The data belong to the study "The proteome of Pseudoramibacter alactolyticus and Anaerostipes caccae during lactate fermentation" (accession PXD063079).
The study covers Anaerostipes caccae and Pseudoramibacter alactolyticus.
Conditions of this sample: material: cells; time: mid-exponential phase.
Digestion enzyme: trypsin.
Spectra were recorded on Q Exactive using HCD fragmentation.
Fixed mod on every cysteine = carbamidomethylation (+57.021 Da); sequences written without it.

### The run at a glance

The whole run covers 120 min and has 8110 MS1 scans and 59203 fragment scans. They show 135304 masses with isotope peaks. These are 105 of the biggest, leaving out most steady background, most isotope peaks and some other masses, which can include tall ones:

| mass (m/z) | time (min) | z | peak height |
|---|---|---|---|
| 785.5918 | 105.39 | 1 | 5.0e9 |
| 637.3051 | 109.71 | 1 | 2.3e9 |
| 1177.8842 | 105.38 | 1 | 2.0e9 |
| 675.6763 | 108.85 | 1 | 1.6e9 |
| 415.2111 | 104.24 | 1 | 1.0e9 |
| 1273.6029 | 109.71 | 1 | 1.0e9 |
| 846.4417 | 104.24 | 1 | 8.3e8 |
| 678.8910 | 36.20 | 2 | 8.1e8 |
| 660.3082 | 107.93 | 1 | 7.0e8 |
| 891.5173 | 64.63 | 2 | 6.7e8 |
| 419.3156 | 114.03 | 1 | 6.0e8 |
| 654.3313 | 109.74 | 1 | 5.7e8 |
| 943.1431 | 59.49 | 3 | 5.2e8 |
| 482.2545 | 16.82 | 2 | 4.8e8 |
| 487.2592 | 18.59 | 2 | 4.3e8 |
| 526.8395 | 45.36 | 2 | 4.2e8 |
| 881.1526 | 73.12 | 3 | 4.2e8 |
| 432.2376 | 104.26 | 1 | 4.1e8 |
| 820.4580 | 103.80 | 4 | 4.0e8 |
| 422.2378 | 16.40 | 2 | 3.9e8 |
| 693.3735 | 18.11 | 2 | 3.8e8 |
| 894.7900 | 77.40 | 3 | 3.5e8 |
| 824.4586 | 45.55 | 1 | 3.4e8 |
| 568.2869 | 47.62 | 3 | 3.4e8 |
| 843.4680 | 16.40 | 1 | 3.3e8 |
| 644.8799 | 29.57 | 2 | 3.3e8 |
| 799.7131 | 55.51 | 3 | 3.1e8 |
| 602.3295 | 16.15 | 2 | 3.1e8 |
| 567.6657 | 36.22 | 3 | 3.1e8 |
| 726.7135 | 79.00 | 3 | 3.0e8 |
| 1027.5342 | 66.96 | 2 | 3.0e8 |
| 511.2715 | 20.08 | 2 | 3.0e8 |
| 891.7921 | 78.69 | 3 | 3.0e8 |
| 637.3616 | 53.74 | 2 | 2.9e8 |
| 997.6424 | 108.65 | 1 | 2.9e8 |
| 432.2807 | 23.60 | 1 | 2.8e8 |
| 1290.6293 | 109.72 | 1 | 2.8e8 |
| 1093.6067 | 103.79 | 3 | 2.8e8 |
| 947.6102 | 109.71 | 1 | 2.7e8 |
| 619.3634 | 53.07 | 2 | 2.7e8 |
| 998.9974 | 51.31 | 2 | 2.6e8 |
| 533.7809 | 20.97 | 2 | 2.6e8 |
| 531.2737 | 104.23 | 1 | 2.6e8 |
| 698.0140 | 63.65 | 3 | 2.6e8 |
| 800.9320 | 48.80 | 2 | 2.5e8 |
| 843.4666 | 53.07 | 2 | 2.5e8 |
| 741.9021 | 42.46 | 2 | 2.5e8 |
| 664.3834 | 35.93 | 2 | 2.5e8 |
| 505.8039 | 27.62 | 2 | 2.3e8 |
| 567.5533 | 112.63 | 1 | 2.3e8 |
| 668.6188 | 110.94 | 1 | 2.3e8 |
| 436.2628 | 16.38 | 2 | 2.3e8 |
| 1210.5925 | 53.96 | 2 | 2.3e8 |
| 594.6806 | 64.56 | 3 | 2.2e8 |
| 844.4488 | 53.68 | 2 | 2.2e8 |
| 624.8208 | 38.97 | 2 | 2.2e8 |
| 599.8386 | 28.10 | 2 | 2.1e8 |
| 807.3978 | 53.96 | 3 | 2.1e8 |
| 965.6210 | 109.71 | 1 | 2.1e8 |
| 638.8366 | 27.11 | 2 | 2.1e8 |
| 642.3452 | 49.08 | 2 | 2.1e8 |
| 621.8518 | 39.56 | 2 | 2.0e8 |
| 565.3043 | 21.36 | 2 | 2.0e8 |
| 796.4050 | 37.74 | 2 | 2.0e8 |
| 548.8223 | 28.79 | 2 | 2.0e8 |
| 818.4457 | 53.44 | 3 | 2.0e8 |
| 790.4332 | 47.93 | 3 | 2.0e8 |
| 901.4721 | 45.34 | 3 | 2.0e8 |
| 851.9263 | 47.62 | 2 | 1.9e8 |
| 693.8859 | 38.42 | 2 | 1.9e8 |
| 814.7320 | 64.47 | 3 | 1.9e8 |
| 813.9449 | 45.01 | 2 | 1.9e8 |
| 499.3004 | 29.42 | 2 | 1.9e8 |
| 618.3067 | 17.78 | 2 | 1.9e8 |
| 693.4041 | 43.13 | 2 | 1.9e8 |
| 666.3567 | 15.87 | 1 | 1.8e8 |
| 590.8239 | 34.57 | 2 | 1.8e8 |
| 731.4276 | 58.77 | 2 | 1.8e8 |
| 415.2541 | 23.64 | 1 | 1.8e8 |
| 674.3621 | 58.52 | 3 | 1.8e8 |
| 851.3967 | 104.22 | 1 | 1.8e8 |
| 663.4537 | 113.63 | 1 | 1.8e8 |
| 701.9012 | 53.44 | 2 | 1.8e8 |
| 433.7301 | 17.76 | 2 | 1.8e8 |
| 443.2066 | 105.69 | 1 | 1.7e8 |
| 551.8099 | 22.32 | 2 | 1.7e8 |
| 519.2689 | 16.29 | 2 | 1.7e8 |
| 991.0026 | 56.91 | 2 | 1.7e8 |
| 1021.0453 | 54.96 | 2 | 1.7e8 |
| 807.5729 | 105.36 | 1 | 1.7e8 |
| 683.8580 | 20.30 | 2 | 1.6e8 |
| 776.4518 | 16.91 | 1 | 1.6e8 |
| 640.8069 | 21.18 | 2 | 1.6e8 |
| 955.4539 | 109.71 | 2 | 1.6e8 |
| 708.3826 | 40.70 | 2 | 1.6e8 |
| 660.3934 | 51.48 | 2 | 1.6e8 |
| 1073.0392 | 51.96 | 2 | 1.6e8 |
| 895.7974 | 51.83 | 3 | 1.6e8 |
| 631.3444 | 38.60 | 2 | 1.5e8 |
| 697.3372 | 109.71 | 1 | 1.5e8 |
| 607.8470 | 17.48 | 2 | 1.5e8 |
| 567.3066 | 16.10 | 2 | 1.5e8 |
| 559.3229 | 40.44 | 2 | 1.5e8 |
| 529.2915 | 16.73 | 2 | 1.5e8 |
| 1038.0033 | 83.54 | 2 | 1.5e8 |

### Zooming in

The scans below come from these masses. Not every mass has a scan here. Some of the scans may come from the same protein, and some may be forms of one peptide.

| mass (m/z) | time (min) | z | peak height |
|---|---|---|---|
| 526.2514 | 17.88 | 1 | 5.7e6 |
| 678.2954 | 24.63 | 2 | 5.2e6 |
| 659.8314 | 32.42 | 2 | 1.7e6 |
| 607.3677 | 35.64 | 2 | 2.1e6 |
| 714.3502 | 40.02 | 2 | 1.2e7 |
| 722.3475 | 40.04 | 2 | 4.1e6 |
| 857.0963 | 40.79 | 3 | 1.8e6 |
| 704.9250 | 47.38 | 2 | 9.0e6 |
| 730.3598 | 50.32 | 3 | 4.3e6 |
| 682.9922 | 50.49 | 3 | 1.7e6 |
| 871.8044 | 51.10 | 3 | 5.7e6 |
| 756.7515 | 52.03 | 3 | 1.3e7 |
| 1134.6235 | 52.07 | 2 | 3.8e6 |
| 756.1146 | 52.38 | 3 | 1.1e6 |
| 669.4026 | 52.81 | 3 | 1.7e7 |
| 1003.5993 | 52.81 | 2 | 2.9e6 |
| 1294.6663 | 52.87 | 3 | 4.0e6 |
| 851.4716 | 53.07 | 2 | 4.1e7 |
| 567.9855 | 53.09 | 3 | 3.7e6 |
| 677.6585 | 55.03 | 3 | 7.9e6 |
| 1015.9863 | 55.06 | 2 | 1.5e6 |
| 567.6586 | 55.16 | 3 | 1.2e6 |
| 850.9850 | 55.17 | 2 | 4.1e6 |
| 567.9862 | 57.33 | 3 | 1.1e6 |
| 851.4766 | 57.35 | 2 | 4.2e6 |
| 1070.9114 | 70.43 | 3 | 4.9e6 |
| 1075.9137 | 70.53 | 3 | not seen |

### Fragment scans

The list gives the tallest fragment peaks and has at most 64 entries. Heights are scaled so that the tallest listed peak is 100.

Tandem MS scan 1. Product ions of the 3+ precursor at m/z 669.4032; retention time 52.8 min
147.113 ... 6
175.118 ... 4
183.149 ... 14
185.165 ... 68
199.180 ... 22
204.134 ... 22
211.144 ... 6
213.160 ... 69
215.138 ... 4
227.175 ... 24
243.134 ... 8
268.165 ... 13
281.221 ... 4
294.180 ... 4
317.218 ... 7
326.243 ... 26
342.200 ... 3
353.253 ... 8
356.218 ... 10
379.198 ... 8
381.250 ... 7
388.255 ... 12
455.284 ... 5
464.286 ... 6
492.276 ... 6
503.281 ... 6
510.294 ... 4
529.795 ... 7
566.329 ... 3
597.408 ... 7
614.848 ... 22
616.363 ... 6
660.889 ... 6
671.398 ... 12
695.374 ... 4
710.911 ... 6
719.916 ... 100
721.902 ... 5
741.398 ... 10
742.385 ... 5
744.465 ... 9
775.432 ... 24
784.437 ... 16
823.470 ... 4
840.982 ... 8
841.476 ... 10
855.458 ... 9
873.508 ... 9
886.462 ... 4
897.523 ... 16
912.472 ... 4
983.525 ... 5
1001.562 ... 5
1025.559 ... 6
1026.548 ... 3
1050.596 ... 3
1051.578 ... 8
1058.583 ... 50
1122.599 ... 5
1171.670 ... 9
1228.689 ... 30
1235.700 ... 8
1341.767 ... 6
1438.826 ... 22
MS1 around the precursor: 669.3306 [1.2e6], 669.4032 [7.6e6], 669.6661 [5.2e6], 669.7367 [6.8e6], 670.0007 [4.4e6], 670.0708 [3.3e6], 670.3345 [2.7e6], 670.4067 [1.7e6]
Proposed peptide: IVLLEPLGIGQEKLDALGK (firm)
Source protein: 4-phosphoerythronate dehydrogenase (pdxB, E6MDT0)
Ions assigned: 719.92 y14++, 213.16 b2, 185.17 a2, 1058.58 y10, 1228.69 y12, 326.24 b3, 775.43 y15-H2O++, 227.18 LL internal, 199.18 LL-CO internal, 1438.83 y14, 204.13 y2, 614.85 y12++, 897.52 y17++, 784.44 y15++, 183.15 PL-CO internal, 268.17 PLG internal, 388.26 y4, 356.22 LLE internal, 841.48 y16++ isotope, 873.51 y8, 744.47 y7, 1171.67 y11, 840.98 y16++, 243.13 LE internal, 317.22 y3, 381.25 PLGI internal, 529.80 y10++, 710.91 y14-H2O++, 147.11 y1, 616.36 y6, 1341.77 y13, 492.28 y9-H2O++, 503.28 y5, 211.14 PL internal, 1001.56 y9, 455.28 VLLE internal, 215.14 LE-CO internal, 566.33 PLGIGQ internal

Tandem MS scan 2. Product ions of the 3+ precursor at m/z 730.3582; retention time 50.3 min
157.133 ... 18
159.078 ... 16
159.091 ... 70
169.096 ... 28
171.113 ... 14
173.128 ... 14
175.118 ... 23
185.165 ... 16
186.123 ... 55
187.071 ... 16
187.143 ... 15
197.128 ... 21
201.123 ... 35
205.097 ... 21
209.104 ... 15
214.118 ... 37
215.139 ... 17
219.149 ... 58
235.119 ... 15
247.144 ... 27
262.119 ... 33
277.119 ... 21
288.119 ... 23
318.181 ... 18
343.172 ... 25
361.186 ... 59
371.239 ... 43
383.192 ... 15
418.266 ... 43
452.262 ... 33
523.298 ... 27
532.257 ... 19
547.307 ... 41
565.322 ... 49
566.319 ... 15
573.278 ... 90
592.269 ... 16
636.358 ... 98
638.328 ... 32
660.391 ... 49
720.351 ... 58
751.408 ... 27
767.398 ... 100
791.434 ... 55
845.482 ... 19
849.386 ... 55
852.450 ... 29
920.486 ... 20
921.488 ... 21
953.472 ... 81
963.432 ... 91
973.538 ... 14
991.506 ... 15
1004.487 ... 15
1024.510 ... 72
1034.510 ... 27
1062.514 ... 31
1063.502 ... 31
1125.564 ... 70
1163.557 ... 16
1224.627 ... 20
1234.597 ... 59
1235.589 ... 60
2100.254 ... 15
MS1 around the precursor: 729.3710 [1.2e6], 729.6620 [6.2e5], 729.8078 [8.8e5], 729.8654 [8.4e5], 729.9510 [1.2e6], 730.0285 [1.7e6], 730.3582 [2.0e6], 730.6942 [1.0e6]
Proposed peptide: RADMVFENVTAWMAGHPVR selected as M+2 (firm)
Source protein: 4-phosphoerythronate dehydrogenase (pdxB, E6MDT0)
Ions assigned: 767.40 y7, 636.36 y6, 963.43 b8, 573.28 b5, 953.47 y8, 1024.51 y9, 159.09 immonium W, 1125.56 y10, 1234.60 b11, 720.35 b6, 219.15 VF-CO internal, 849.39 b7, 186.12 y3++, 565.32 y5, 371.24 y3, 214.12 NV internal, 201.12 VT internal, 1062.51 b9, 1034.51 a9, 247.14 VF internal, 343.17 b3, 175.12 y1, 197.13 PV internal, 277.12 FE internal, 1224.63 y11, 159.08 AD-CO internal, 1163.56 b10, 187.07 AD internal, 235.12 HP internal, 173.13 VT-CO internal

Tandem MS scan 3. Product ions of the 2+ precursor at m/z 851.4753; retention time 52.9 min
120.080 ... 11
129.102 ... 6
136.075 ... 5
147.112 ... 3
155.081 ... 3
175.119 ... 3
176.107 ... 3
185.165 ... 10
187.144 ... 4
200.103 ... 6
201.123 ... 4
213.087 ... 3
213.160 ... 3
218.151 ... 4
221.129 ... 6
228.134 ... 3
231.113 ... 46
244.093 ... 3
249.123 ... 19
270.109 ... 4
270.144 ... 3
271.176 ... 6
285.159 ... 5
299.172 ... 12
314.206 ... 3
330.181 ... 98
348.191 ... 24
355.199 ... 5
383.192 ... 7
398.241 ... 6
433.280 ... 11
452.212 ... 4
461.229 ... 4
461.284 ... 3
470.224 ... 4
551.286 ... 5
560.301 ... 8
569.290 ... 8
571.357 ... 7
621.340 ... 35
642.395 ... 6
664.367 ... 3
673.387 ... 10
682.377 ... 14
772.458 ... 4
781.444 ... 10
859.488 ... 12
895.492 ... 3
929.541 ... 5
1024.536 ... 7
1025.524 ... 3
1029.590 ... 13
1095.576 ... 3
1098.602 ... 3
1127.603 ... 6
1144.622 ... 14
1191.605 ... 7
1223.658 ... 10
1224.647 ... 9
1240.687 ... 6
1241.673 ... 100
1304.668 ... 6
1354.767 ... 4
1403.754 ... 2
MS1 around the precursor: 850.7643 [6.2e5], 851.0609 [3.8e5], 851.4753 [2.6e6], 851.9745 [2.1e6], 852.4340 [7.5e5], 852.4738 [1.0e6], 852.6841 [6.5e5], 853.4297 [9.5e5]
Proposed peptide: FTVIPN(deam)GISVIVNEAK (firm)
Source protein: Uncharacterized protein (HMP0721_1535, E6MHQ0)
Ions assigned: 1241.67 y12, 330.18 b3-H2O, 231.11 b2-H2O, 621.34 y12++, 348.19 b3, 249.12 b2, 1144.62 y11, 1029.59 y10, 859.49 y8, 120.08 immonium F, 1223.66 y12-H2O, 185.17 VI-CO internal, 673.39 y6, 1224.65 y12-NH3, 569.29 PN(deam)GISV internal, 560.30 y5, 383.19 IPN(deam)G internal, 129.10 y1-H2O, 221.13 a2, 1127.60 y11-NH3, 772.46 y7, 270.11 PN(deam)G internal, 218.15 y2, 201.12 y2-NH3, 1354.77 y13, 461.23 y4, 470.22 PN(deam)GIS internal, 213.09 PN(deam) internal, 314.21 TVI internal, 244.09 NE internal, 147.11 y1, 213.16 VI internal

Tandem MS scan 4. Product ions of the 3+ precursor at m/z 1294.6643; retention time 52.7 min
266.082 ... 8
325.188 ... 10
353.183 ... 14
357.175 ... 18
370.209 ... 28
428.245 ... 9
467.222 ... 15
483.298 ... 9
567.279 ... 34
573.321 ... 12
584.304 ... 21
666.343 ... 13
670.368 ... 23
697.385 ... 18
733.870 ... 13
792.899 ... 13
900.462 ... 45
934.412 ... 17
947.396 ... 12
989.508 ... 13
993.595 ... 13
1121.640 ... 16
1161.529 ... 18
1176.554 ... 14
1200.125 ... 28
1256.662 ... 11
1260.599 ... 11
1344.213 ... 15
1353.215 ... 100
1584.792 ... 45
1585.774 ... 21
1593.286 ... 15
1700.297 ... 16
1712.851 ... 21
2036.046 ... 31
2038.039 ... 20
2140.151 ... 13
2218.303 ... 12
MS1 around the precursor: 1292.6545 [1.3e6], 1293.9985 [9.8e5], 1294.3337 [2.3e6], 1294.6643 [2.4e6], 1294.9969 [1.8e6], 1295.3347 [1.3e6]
Proposed peptide: IQAGIDVYEADPPLPAGHPLLGAPNLVCTPHVGFDTK selected as M+2 (good)
Source protein: 4-phosphoerythronate dehydrogenase (pdxB, E6MDT0)
Ions assigned: 1353.22 y26++, 900.46 y8, 1584.79 y14, 567.28 y5, 2036.05 y19, 370.21 b4, 1712.85 y16, 2038.04 b20-NH3, 1161.53 y10, 697.39 b7, 357.18 AGID internal, 1344.21 y26-H2O++, 353.18 b4-NH3, 666.34 y6, 792.90 y14++, 989.51 b9, 1260.60 y11, 325.19 PNL internal, 483.30 b5

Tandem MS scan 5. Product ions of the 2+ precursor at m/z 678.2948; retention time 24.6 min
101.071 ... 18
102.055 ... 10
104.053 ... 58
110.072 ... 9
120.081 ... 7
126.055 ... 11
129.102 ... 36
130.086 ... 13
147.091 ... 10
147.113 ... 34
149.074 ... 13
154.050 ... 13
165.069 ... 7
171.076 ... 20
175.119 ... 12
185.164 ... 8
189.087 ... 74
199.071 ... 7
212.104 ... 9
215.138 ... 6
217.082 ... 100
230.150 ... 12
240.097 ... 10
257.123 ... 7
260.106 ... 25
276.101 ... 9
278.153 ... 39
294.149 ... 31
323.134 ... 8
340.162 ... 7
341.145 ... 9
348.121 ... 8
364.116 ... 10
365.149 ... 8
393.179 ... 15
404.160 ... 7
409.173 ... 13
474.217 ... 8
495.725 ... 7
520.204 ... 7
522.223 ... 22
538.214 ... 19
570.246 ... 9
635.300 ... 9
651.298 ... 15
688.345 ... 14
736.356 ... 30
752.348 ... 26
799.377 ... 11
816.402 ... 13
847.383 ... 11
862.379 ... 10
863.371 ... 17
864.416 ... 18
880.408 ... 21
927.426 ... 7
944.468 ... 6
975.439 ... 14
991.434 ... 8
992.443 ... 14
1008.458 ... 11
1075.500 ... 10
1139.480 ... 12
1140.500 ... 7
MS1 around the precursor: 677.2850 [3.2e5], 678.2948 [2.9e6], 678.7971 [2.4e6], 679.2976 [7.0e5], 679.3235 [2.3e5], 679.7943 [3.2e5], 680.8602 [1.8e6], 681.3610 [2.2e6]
Proposed peptide: SEMQQTIEDM(ox)K (firm)
Source protein: Uncharacterized protein (HMP0721_1535, E6MHQ0)
Ions assigned: 217.08 b2, 189.09 a2, 104.05 immonium M, 129.10 y1-H2O, 147.11 y1, 294.15 y2, 752.35 y6, 260.11 MQ internal, 880.41 y7, 538.21 y4, 101.07 immonium Q, 863.37 y7-NH3, 651.30 y5, 688.35 y6-CH4SO, 130.09 y1-NH3, 409.17 y3, 816.40 y7-CH4SO, 230.15 y2-CH4SO, 1008.46 y8, 102.06 immonium E, 1075.50 y9-CH4SO, 570.25 y9++, 348.12 b3, 991.43 y8-NH3, 474.22 y4-CH4SO, 257.12 QQ internal, 495.73 y8-H2O++, 520.20 y4-H2O, 199.07 b2-H2O, 944.47 y8-CH4SO, 215.14 TI internal

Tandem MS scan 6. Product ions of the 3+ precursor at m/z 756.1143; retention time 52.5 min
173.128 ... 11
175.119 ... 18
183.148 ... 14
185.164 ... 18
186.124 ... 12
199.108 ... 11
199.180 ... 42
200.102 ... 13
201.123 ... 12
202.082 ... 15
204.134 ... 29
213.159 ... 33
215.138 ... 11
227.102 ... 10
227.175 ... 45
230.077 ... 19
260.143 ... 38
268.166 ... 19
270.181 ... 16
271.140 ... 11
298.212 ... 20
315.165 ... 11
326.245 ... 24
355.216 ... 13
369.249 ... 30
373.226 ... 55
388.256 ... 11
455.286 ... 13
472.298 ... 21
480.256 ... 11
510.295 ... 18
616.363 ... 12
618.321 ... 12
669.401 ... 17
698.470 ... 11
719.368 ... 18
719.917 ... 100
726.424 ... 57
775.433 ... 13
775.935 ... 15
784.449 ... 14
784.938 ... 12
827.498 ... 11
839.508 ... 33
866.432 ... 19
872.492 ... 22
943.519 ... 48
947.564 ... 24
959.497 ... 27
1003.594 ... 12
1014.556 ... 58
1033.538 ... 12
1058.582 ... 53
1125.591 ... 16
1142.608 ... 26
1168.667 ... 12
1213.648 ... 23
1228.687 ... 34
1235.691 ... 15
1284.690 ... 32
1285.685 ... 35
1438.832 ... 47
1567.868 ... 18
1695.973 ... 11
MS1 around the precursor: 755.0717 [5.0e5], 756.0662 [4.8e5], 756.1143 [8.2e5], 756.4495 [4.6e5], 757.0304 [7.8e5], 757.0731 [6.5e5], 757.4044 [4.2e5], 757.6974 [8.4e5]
Proposed peptide: MKIVLLEPLGIGQEKLDALGK selected as M+1 (firm)
Source protein: 4-phosphoerythronate dehydrogenase (pdxB, E6MDT0)
Ions assigned: 719.92 y14++, 373.23 b3, 1058.58 y10, 1438.83 y14, 260.14 b2, 1228.69 y12, 204.13 y2, 326.25 IVL internal, 472.30 b4, 268.17 PLG internal, 1567.87 y15, 669.40 y19+++, 775.94 y15-NH3++, 784.45 y15++, 775.43 y15-H2O++, 355.22 b3-H2O, 455.29 VLLE internal, 186.12 y2-H2O, 616.36 y6, 1003.59 y19++, 698.47 b6, 827.50 b7, 388.26 y4

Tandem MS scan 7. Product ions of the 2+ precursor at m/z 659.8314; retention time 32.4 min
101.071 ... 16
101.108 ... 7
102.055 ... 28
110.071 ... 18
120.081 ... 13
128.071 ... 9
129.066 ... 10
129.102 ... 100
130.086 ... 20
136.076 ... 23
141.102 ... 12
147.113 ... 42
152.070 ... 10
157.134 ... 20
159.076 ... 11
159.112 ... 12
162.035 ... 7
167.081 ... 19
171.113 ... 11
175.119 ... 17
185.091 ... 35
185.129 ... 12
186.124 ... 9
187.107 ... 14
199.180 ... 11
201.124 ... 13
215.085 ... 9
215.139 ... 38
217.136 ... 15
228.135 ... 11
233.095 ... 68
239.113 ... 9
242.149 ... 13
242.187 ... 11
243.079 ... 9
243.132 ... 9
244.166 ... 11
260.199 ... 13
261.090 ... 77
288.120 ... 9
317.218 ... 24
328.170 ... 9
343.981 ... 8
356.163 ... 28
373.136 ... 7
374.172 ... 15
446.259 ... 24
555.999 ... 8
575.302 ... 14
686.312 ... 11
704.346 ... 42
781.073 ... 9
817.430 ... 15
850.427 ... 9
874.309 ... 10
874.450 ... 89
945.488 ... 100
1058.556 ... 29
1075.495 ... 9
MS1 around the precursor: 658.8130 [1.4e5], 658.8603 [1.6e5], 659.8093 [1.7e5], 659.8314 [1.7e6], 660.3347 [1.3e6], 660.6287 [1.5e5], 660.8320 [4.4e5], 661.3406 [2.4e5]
Proposed peptide: EMIAGIEEEGLK (firm)
Source protein: Dehydratase medium subunit (HMP0721_1964, E6MIX9)
Ions assigned: 945.49 y9, 129.10 y1-H2O, 874.45 y8, 261.09 b2, 233.10 a2, 147.11 y1, 704.35 y6, 215.14 IE-CO internal, 356.16 b3-H2O, 102.06 a1, 317.22 y3, 446.26 y4, 157.13 IA-CO internal, 130.09 y1-NH3, 101.07 AG-CO internal, 817.43 y7, 374.17 b3, 575.30 y5, 242.15 IAG internal, 260.20 y2, 185.13 IA internal, 171.11 GI internal, 242.19 y2-H2O, 129.07 AG internal, 243.08 b2-H2O, 243.13 IE internal, 101.11 immonium K

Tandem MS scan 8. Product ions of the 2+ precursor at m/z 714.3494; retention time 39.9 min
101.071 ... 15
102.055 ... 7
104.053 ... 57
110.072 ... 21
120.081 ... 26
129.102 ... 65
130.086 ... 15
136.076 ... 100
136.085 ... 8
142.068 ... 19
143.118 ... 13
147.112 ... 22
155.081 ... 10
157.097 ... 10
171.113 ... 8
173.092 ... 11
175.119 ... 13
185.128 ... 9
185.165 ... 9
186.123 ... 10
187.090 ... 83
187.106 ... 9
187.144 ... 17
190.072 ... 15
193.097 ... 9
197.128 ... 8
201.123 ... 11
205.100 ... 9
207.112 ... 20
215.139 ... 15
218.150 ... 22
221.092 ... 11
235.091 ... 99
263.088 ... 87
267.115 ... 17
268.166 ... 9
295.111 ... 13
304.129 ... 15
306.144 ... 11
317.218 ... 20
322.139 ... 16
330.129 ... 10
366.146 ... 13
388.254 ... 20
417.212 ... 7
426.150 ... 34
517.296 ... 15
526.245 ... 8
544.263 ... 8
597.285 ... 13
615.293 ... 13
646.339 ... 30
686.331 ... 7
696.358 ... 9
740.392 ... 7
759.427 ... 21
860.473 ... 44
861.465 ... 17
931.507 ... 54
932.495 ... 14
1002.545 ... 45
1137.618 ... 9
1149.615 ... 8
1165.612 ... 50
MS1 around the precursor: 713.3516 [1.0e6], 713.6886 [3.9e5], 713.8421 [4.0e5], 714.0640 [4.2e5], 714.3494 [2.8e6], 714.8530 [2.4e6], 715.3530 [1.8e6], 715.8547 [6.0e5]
Proposed peptide: MMYAATIEEAVAK (firm)
Source protein: Uncharacterized protein (HMP0721_1535, E6MHQ0)
Ions assigned: 136.08 immonium Y, 235.09 a2, 263.09 b2, 129.10 y1-H2O, 104.05 immonium M, 931.51 y9, 1165.61 y11, 1002.55 y10, 860.47 y8, 426.15 b3, 646.34 y6, 218.15 y2, 147.11 y1, 759.43 y7, 317.22 y3, 388.25 y4, 187.14 TI-CO internal, 267.12 MY-CO internal, 517.30 y5, 215.14 TI internal, 130.09 y1-NH3, 143.12 AV-CO internal, 295.11 MY internal, 366.15 MYA internal, 173.09 AT internal, 306.14 YAA internal, 201.12 y2-NH3, 330.13 EEA internal, 155.08 AT-H2O internal, 197.13 TI-H2O internal, 171.11 AV internal, 102.06 immonium E

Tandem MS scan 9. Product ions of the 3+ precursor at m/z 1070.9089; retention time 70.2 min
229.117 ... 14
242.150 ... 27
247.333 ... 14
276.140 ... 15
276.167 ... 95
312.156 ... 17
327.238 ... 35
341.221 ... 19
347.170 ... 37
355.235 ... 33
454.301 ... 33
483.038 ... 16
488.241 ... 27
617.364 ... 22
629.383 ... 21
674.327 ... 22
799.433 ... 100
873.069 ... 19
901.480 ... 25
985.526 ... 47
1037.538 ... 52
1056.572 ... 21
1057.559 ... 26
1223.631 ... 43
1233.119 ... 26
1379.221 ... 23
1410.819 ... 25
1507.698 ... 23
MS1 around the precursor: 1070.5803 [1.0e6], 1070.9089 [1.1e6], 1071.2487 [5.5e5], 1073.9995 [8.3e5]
Proposed peptide: ALGLVYKPLMAVMAEADIVSVHTPLTPDTR selected as M+2 (good)
Source protein: 4-phosphoerythronate dehydrogenase (pdxB, E6MDT0)
Ions assigned: 799.43 y7, 276.17 y2, 1037.54 y9, 1223.63 y11, 327.24 a4, 454.30 b5, 355.24 b4, 488.24 y4, 242.15 b3, 617.36 b6, 229.12 DI internal

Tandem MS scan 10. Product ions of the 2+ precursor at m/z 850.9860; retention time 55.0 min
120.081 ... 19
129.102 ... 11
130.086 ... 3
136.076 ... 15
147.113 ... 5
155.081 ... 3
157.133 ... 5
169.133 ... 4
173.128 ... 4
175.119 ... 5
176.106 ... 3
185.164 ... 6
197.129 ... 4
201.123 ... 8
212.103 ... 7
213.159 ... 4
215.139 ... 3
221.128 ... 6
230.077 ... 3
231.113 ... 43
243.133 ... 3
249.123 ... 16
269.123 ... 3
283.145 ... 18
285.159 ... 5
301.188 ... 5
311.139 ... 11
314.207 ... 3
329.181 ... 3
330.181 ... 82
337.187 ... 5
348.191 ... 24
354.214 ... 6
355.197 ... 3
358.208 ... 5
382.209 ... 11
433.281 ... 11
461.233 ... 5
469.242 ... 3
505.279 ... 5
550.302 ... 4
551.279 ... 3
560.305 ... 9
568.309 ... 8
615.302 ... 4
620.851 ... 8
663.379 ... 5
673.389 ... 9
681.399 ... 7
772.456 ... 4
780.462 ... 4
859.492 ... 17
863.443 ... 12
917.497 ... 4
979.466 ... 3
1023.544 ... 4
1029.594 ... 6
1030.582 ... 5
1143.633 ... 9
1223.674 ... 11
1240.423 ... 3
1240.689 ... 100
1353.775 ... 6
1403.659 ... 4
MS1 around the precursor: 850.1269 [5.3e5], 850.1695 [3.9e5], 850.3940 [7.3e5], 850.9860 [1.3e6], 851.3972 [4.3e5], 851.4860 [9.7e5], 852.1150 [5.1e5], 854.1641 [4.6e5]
Against scan 3, this peptide measures about 0.98 Da lighter. Shared peaks include that scan's b3, y1, y4, y5, y6, y7, y8 and y10. Moved by the same mass, divided by the ion's charge: scan 3's y11 to 1143.63, y12 to 1240.69, y12++ to 620.85, y13 to 1353.78.
Proposed peptide: FTVIPNGISVIVNEAK (firm)
Source protein: Uncharacterized protein (HMP0721_1535, E6MHQ0)
Ions assigned: 1240.69 y12, 330.18 b3-H2O, 231.11 b2-H2O, 348.19 b3, 120.08 immonium F, 859.49 y8, 249.12 b2, 129.10 y1-H2O, 1223.67 y12-NH3, 382.21 IPNG internal, 560.31 y5, 1143.63 y11, 673.39 y6, 201.12 y2-NH3, 568.31 PNGISV internal, 620.85 y12++, 212.10 PN internal, 221.13 a2, 1029.59 y10, 1353.78 y13, 185.16 VI-CO internal, 147.11 y1, 461.23 y4, 213.16 VI internal, 772.46 y7, 269.12 PNG internal, 469.24 PNGIS internal, 314.21 TVI internal, 329.18 y3-H2O, 130.09 y1-NH3

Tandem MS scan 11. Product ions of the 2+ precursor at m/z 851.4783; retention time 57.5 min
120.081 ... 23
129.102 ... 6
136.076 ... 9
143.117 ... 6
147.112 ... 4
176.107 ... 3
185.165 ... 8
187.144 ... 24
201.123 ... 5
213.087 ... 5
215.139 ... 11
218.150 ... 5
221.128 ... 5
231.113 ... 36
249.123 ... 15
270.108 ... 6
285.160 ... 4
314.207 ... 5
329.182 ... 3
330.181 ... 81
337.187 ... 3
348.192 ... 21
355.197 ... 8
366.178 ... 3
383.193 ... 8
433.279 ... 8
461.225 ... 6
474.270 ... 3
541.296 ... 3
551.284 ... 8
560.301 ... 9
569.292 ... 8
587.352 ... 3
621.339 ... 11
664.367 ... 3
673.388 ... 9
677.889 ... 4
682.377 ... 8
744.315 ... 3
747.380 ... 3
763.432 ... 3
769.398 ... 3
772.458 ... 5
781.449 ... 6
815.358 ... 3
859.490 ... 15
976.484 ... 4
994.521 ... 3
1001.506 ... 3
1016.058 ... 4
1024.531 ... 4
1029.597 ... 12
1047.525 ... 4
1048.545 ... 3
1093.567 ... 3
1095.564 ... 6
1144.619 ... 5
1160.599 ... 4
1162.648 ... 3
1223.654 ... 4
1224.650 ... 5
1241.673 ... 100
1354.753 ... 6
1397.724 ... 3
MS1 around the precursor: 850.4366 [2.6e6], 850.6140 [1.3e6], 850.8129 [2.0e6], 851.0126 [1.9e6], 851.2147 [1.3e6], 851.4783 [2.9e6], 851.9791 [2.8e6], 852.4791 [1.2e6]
The same precursor as scan 3, but 5 min later. Recurring here: scan 3's y6, y7, y8, y10, y11, y12, y12++ and y13.
Proposed peptide: FTVIPN(deam)GISVIVNEAK (firm)
Source protein: Uncharacterized protein (HMP0721_1535, E6MHQ0)
Ions assigned: 1241.67 y12, 330.18 b3-H2O, 231.11 b2-H2O, 120.08 immonium F, 348.19 b3, 249.12 b2, 859.49 y8, 1029.60 y10, 621.34 y12++, 560.30 y5, 673.39 y6, 383.19 IPN(deam)G internal, 569.29 PN(deam)GISV internal, 129.10 y1-H2O, 270.11 PN(deam)G internal, 1354.75 y13, 1144.62 y11, 218.15 y2, 772.46 y7, 1224.65 y12-NH3, 221.13 a2, 314.21 TVI internal, 201.12 y2-NH3, 213.09 PN(deam) internal, 147.11 y1, 1223.65 y12-H2O, 677.89 y13++, 329.18 y3-H2O

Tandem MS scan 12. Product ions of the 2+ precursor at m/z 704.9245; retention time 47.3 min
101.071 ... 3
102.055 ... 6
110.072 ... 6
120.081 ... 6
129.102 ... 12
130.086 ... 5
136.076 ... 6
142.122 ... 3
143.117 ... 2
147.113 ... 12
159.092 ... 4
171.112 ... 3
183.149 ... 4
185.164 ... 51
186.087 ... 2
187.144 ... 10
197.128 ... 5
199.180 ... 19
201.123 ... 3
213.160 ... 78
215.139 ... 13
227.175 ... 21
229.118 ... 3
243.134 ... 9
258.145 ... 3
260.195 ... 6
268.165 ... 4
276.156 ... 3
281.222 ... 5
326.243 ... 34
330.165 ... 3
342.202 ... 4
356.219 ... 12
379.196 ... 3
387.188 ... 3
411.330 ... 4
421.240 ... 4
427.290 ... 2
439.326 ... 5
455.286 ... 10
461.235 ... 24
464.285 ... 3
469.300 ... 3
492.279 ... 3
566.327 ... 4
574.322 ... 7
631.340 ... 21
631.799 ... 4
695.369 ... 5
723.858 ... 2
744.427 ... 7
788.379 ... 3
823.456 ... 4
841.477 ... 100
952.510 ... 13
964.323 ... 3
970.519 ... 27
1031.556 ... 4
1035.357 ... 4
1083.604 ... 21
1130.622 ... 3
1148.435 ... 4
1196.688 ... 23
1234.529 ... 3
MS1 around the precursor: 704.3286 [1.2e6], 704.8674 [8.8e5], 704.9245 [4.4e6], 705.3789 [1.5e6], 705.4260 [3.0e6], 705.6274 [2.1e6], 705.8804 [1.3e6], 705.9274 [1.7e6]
Compared with scan 1, the neutral mass is about 597.35 Da lighter. The peaks in common include that scan's b2, b3 and y1. Shifted by that mass: that scan's y8 to 276.16 (y2 here), y10 to 461.24 (y4 here), y11 to 574.32 (y5 here), y12 to 631.34 (y6 here), y13 to 744.43 (y7 here).
Proposed peptide: IVLLEPLGIGQEK (firm)
Source protein: 4-phosphoerythronate dehydrogenase (pdxB, E6MDT0)
Ions assigned: 841.48 y8, 213.16 b2, 185.16 a2, 326.24 b3, 970.52 y9, 461.24 y4, 1196.69 y11, 1083.60 y10, 631.34 y6, 227.18 LL internal, 199.18 LL-CO internal, 215.14 LE-CO internal, 952.51 y9-H2O, 356.22 LLE internal, 147.11 y1, 129.10 y1-H2O, 455.29 VLLE internal, 243.13 LE internal, 574.32 y5, 744.43 y7, 102.06 immonium E, 130.09 y1-NH3, 439.33 b4, 421.24 y8++, 566.33 PLGIGQ internal, 268.17 PLG internal, 411.33 a4, 276.16 y2, 101.07 immonium Q, 171.11 LG internal, 258.15 y2-H2O, 387.19 y3-NH3, 143.12 LG-CO internal, 186.09 GQ internal

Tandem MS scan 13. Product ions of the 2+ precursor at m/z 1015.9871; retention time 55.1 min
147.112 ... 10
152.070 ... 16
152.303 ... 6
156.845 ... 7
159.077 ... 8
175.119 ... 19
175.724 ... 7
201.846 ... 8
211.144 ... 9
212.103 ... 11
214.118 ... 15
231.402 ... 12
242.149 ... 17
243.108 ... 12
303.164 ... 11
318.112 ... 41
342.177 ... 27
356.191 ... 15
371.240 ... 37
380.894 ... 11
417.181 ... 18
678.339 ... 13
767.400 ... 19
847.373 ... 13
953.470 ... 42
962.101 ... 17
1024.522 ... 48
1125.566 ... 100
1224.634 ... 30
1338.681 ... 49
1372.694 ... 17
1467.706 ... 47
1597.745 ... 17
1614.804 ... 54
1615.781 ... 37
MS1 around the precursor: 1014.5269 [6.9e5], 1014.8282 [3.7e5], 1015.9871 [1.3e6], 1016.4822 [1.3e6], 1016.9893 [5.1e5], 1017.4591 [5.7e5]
Proposed peptide: ADMVFENVTAWMAGHPVR (firm)
Source protein: 4-phosphoerythronate dehydrogenase (pdxB, E6MDT0)
Ions assigned: 1125.57 y10, 1614.80 y14, 1338.68 y12, 1024.52 y9, 1467.71 y13, 953.47 y8, 318.11 b3, 371.24 y3, 1224.63 y11, 767.40 y7, 175.12 y1, 417.18 b4, 1597.75 y14-NH3, 214.12 NV internal, 159.08 a2

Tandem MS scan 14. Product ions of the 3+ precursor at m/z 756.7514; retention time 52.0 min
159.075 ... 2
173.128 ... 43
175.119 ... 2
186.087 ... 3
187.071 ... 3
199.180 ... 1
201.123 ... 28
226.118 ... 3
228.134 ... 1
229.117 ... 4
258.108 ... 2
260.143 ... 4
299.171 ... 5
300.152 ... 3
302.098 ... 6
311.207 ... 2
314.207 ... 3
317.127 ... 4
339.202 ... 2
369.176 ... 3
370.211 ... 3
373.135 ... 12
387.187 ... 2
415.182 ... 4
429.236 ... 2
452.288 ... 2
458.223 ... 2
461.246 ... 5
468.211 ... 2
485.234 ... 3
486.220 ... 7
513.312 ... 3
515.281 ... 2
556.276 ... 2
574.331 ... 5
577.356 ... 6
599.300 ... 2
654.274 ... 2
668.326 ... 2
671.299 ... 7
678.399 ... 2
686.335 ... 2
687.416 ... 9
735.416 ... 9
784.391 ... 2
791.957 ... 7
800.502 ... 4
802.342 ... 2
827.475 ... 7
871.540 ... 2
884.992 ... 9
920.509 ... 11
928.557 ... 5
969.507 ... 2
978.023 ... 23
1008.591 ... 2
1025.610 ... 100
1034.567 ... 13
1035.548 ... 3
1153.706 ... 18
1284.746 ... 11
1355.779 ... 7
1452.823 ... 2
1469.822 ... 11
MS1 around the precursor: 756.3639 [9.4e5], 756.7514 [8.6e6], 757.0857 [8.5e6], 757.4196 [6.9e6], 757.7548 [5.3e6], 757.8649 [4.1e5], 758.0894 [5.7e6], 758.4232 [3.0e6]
Proposed peptide: SLIDADAINAMKPGAILINTAR (firm)
Source protein: 4-phosphoerythronate dehydrogenase (pdxB, E6MDT0)
Ions assigned: 1025.61 y10, 173.13 a2, 201.12 b2, 978.02 y19++, 1153.71 y11, 1034.57 y20++, 373.14 DADA internal, 1284.75 y12, 1469.82 y14, 920.51 y18++, 687.42 y6, 884.99 y17++, 735.42 y14++, 791.96 y15++, 827.48 y16++, 1355.78 y13, 577.36 y11++, 302.10 DAD internal, 928.56 y9, 574.33 y5, 299.17 AIN internal, 461.25 y4, 229.12 ID internal, 317.13 NAM internal, 800.50 y7, 415.18 IDAD internal, 260.14 MK internal, 186.09 NA internal, 513.31 y10++, 187.07 DA internal, 314.21 b3, 370.21 AINA internal, 226.12 PGA internal, 339.20 PGAI internal, 969.51 y19-NH3++, 429.24 b4, 871.54 y8, 1008.59 y10-NH3, 678.40 y13++, 175.12 y1, 452.29 PGAIL internal, 686.34 b7, 258.11 ADA internal, 668.33 b7-H2O, 159.08 DA-CO internal, 228.13 IN internal

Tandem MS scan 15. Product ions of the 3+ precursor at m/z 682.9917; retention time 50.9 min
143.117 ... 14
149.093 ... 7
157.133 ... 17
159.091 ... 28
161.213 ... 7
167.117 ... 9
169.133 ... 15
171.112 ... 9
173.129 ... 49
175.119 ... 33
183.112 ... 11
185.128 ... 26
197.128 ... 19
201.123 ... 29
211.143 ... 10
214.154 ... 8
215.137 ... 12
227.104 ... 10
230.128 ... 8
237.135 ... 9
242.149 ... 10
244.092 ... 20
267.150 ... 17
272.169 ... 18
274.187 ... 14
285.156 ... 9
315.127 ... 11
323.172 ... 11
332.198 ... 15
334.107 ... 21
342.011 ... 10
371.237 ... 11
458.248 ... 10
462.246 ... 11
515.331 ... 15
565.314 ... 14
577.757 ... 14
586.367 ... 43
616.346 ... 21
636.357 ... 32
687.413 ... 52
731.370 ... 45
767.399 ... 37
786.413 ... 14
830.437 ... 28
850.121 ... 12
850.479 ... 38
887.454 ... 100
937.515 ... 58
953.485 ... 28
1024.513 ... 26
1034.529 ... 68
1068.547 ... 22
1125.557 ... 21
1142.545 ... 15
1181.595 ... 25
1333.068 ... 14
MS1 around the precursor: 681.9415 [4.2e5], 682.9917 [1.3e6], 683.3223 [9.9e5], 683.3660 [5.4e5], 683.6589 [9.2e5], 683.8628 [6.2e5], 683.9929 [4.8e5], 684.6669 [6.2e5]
Relative to scan 13, this peptide measures about 15.99 Da heavier. Recurring here: scan 13's y1, y3, y7, y8, y9 and y10. Moved by the same mass: scan 13's b3 to 334.11.
Proposed peptide: ADM(ox)VFENVTAWMAGHPVR (firm)
Source protein: 4-phosphoerythronate dehydrogenase (pdxB, E6MDT0)
Ions assigned: 767.40 y7, 175.12 y1, 636.36 y6, 953.49 y8, 159.09 immonium W, 1024.51 y9, 1125.56 y10, 334.11 b3, 274.19 y2, 565.31 y5, 371.24 y3

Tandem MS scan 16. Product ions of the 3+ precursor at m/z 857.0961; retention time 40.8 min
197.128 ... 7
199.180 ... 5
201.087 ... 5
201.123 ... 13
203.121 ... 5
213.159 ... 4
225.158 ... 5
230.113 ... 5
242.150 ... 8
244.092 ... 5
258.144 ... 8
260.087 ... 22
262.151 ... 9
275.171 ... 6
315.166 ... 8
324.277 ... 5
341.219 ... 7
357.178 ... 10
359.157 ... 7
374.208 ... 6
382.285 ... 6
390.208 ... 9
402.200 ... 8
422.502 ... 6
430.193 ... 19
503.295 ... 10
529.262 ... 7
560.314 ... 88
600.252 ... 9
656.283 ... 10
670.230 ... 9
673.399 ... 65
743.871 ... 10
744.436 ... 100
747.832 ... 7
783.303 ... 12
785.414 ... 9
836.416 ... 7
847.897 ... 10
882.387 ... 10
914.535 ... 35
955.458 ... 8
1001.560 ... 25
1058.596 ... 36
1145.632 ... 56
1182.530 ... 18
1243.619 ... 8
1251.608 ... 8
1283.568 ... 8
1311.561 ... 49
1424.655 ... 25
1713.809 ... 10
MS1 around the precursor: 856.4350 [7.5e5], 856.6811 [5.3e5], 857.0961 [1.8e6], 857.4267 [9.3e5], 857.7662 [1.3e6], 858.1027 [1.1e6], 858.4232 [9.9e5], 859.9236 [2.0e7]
Proposed peptide: SGDVAVIGHDCAELSGSGIAIGIQSR (firm)
Source protein: Dehydratase medium subunit (HMP0721_1964, E6MIX9)
Ions assigned: 744.44 y7, 560.31 y5, 673.40 y6, 1145.63 y12, 1311.56 b13, 1058.60 y11, 914.54 y9, 1424.66 b14, 1001.56 y10, 260.09 b3, 430.19 b5, 1182.53 b12, 201.12 LS internal, 503.30 y4, 656.28 b13++, 390.21 y3, 262.15 y2, 258.14 LSG internal, 315.17 GSGI internal, 1283.57 a13, 242.15 IQ internal, 402.20 a5, 955.46 y19-H2O++, 341.22 AVIG internal, 836.42 b9, 529.26 b6, 359.16 b4, 201.09 AE internal, 213.16 VI internal

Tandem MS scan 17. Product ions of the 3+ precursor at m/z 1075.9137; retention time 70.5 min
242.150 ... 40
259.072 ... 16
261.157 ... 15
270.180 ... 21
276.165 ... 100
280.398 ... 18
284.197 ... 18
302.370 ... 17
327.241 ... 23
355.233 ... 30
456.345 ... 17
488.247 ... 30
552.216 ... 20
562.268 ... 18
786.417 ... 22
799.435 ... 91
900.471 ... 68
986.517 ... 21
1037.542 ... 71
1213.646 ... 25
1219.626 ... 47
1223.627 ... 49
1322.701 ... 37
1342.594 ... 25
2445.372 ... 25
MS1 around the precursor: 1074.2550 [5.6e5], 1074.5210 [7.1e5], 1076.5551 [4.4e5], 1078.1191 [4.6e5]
Proposed peptide: ALGLVYKPLMAVM(ox)AEADIVSVHTPLTPDTR selected as M+1 (tentative) / ALGLVYKPLM(ox)AVMAEADIVSVHTPLTPDTR selected as M+1 (tentative)
Localization is not certain.
Source protein: 4-phosphoerythronate dehydrogenase (pdxB, E6MDT0)
Ions assigned (first sequence): 276.17 y2, 799.44 y7, 1037.54 y9, 900.47 y8, 1223.63 y11, 242.15 b3, 1322.70 y12, 488.25 y4, 355.23 b4, 1213.65 b23++, 327.24 a4, 270.18 GLV internal, 284.20 LGL internal

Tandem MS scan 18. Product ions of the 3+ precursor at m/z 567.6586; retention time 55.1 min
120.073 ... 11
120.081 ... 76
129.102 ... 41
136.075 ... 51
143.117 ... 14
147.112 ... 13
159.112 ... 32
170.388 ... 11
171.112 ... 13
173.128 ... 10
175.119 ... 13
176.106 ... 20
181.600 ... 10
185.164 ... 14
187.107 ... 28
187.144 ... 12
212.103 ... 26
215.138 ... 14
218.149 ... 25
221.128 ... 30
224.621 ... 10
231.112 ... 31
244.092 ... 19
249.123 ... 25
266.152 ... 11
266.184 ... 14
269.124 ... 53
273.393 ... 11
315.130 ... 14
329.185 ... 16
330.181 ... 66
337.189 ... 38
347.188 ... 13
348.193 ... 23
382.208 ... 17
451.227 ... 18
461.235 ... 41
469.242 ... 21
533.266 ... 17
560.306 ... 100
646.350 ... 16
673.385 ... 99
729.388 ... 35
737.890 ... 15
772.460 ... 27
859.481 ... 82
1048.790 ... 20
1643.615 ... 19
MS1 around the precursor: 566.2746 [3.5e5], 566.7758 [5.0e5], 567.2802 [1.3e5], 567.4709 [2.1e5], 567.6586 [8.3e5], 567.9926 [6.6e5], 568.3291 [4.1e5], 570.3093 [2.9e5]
The same neutral mass as scan 10, in a different charge state and at about the same time. Shared peaks include scan 10's b2, b3, y1, y4, y5, y6, y7 and y8.
Proposed peptide: FTVIPNGISVIVNEAK (firm)
Source protein: Uncharacterized protein (HMP0721_1535, E6MHQ0)
Ions assigned: 560.31 y5, 673.39 y6, 859.48 y8, 120.08 immonium F, 330.18 b3-H2O, 269.12 PNG internal, 461.24 y4, 129.10 y1-H2O, 729.39 b7, 159.11 SV-CO internal, 231.11 b2-H2O, 221.13 a2, 187.11 SV internal, 772.46 y7, 212.10 PN internal, 249.12 b2, 218.15 y2, 348.19 b3, 469.24 PNGIS internal, 244.09 NE internal, 382.21 IPNG internal, 329.19 y3-H2O, 143.12 GI-CO internal, 315.13 NEA internal, 171.11 GI internal, 347.19 y3, 147.11 y1

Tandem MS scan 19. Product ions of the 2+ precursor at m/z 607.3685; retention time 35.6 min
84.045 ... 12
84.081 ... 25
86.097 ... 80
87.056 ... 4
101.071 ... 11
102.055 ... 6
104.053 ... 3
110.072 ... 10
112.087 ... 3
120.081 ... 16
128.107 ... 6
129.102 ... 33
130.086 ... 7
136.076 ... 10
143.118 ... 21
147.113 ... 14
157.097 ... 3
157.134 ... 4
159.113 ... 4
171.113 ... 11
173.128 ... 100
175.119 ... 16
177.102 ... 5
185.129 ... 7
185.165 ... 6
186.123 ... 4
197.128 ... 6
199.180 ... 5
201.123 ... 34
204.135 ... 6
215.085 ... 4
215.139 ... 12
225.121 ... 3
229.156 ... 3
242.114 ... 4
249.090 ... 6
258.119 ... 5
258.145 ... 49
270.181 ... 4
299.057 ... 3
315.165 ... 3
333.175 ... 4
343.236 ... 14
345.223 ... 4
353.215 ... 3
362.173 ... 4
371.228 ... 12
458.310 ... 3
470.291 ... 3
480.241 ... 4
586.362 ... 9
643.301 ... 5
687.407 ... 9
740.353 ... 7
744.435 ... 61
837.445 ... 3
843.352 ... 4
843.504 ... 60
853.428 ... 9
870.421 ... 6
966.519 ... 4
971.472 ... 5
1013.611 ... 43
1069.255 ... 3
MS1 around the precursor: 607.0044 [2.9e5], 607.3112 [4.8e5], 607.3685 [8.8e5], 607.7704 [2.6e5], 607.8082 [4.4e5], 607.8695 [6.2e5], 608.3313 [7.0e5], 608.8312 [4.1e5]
Proposed peptide: TVGIVGTGAIGLR (firm)
Source protein: 4-phosphoerythronate dehydrogenase (pdxB, E6MDT0)
Ions assigned: 173.13 a2, 86.10 immonium L/I, 744.44 y8, 843.50 y9, 258.15 b3, 1013.61 y11, 201.12 b2, 129.10 VG-CO internal, 143.12 GI-CO internal, 175.12 y1, 343.24 a4, 371.23 b4, 171.11 GI internal, 687.41 y7, 586.36 y6, 185.13 AI internal, 157.13 AI-CO internal, 345.22 y3, 270.18 VGI internal, 458.31 y4, 157.10 VG internal, 112.09 immonium R-NH3, 353.22 b4-H2O, 470.29 b5, 315.17 VGTG internal

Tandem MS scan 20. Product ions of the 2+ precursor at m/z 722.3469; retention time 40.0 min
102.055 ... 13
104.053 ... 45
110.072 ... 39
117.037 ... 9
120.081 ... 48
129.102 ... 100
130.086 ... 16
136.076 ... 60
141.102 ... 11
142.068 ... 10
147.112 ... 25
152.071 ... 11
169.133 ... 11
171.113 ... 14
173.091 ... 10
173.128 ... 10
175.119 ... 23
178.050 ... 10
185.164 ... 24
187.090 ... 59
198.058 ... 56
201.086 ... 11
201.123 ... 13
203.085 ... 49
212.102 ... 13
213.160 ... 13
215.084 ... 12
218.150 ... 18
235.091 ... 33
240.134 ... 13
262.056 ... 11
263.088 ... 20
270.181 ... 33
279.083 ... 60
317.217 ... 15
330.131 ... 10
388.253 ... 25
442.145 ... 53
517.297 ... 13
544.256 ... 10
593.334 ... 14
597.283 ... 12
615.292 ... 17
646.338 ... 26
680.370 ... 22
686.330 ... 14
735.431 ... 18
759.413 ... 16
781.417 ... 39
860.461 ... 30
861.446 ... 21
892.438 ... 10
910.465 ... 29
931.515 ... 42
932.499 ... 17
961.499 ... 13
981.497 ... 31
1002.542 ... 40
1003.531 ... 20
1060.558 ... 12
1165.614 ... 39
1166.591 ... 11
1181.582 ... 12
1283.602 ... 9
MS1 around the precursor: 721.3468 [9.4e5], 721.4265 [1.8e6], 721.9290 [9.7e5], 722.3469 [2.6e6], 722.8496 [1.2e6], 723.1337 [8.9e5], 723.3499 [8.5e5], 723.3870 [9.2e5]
Compared with scan 8, the neutral mass is about 16.00 Da heavier. The peaks in common include that scan's y4, y5, y6, y7, y8, y9, y10 and y11. Moved by the same mass: that scan's b2 to 279.08, b3 to 442.15.
Proposed peptide: MM(ox)YAATIEEAVAK (fair) / M(ox)MYAATIEEAVAK (speculative)
Localization is not certain.
Source protein: Uncharacterized protein (HMP0721_1535, E6MHQ0)
Ions assigned (first sequence): 129.10 y1-H2O, 136.08 immonium Y, 279.08 b2, 442.15 b3, 104.05 immonium M, 931.52 y9, 1002.54 y10, 1165.61 y11, 860.46 y8, 646.34 y6, 147.11 y1, 388.25 y4, 218.15 y2, 759.41 y7, 130.09 y1-NH3, 317.22 y3, 201.12 y2-NH3, 102.06 immonium E, 517.30 y5, 215.08 b2-CH4SO, 330.13 EEA internal

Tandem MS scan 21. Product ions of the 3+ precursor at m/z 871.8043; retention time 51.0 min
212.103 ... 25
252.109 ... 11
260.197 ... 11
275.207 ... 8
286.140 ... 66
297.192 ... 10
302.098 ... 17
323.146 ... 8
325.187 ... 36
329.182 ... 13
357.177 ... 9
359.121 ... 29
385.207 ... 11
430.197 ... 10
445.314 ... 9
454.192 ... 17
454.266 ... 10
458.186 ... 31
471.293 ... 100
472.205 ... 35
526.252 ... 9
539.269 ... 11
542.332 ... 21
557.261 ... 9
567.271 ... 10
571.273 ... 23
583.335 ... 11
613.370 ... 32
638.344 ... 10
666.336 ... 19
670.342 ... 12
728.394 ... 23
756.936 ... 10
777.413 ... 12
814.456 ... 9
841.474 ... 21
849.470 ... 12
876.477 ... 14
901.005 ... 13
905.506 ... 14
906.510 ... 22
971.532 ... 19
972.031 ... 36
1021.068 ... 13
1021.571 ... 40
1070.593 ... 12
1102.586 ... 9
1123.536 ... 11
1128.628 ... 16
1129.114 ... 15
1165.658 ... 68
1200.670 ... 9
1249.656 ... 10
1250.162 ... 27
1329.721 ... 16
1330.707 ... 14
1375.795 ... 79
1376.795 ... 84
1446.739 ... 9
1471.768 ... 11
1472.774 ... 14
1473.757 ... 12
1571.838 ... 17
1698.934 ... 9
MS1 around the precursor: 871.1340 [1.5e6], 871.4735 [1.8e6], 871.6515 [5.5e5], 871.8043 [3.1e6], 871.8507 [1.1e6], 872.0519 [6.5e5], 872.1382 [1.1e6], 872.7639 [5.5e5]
Proposed peptide: IGDADVVMIANHPLPGAVIDAAPNLK selected as M+2 (firm)
Source protein: 4-phosphoerythronate dehydrogenase (pdxB, E6MDT0)
Ions assigned: 471.29 y4, 1376.80 y14 isotope, 1375.80 y14, 1165.66 y12, 286.14 b3, 1021.57 y20++ isotope, 325.19 PNL internal, 972.03 y19++ isotope, 472.21 b5, 613.37 y6, 359.12 GDAD internal, 1250.16 y25++ isotope, 212.10 PN internal, 571.27 b6, 728.39 y7, 542.33 y5, 841.47 y8, 971.53 y19++, 454.19 b5-H2O, 302.10 DAD internal, 1021.07 y20++, 329.18 a4, 670.34 b7, 849.47 y17++, 1070.59 y21++, 583.34 y12++, 252.11 NH internal, 385.21 ADVV internal, 260.20 y2, 1249.66 y25++, 756.94 y15++, 454.27 y4-NH3, 357.18 b4, 1446.74 b14, 323.15 ANH internal

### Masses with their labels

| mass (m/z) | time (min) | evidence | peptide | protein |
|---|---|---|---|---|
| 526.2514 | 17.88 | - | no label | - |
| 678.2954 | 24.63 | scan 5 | SEMQQTIEDM(ox)K | Uncharacterized protein (E6MHQ0) |
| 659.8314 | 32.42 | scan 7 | EMIAGIEEEGLK | Dehydratase medium subunit (E6MIX9) |
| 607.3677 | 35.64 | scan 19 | TVGIVGTGAIGLR | pdxB |
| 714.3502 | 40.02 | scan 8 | MMYAATIEEAVAK | Uncharacterized protein (E6MHQ0) |
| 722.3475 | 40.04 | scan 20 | MM(ox)YAATIEEAVAK (site uncertain) | Uncharacterized protein (E6MHQ0) |
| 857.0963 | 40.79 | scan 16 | SGDVAVIGHDCAELSGSGIAIGIQSR | Dehydratase medium subunit (E6MIX9) |
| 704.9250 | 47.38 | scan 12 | IVLLEPLGIGQEK | pdxB |
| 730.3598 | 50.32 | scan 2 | RADMVFENVTAWMAGHPVR selected as M+2 | pdxB |
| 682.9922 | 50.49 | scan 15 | ADM(ox)VFENVTAWMAGHPVR | pdxB |
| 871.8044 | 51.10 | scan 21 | IGDADVVMIANHPLPGAVIDAAPNLK selected as M+2 | pdxB |
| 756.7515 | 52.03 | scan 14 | SLIDADAINAMKPGAILINTAR | pdxB |
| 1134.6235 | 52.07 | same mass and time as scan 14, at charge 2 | SLIDADAINAMKPGAILINTAR | pdxB |
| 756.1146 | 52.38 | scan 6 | MKIVLLEPLGIGQEKLDALGK selected as M+1 | pdxB |
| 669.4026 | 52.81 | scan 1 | IVLLEPLGIGQEKLDALGK | pdxB |
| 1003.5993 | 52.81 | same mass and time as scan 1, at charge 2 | IVLLEPLGIGQEKLDALGK | pdxB |
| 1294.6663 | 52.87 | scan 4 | IQAGIDVYEADPPLPAGHPLLGAPNLVCTPHVGFDTK selected as M+2 | pdxB |
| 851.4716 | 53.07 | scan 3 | FTVIPN(deam)GISVIVNEAK | Uncharacterized protein (E6MHQ0) |
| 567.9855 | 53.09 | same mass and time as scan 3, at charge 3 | FTVIPN(deam)GISVIVNEAK | Uncharacterized protein (E6MHQ0) |
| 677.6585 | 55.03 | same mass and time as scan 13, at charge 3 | ADMVFENVTAWMAGHPVR | pdxB |
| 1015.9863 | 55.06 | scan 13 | ADMVFENVTAWMAGHPVR | pdxB |
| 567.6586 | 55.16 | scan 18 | FTVIPNGISVIVNEAK | Uncharacterized protein (E6MHQ0) |
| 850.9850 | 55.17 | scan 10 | FTVIPNGISVIVNEAK | Uncharacterized protein (E6MHQ0) |
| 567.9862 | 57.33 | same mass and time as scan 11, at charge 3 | FTVIPN(deam)GISVIVNEAK | Uncharacterized protein (E6MHQ0) |
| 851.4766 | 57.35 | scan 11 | FTVIPN(deam)GISVIVNEAK | Uncharacterized protein (E6MHQ0) |
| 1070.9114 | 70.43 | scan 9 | ALGLVYKPLMAVMAEADIVSVHTPLTPDTR selected as M+2 | pdxB |
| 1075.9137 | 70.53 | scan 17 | ALGLVYKPLMAVM(ox)AEADIVSVHTPLTPDTR selected as M+1 (site uncertain) | pdxB |

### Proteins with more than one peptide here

- Scans 1, 2, 4, 6, 9, 12, 13, 14, 15, 17, 19 and 21: 10 peptides of 4-phosphoerythronate dehydrogenase (pdxB, E6MDT0). These scans cover residues 1-21, 47-72, 147-159, 184-235, 253-289 and 295-313 of its 316 residues.
- Scans 3, 5, 8, 10, 11, 18 and 20: 3 peptides of Uncharacterized protein (HMP0721_1535, E6MHQ0). These scans cover residues 377-400 and 411-426 of its 426 residues.
- Scans 7 and 16: 2 peptides of Dehydratase medium subunit (HMP0721_1964, E6MIX9). These scans cover residues 88-99 and 108-133 of its 223 residues.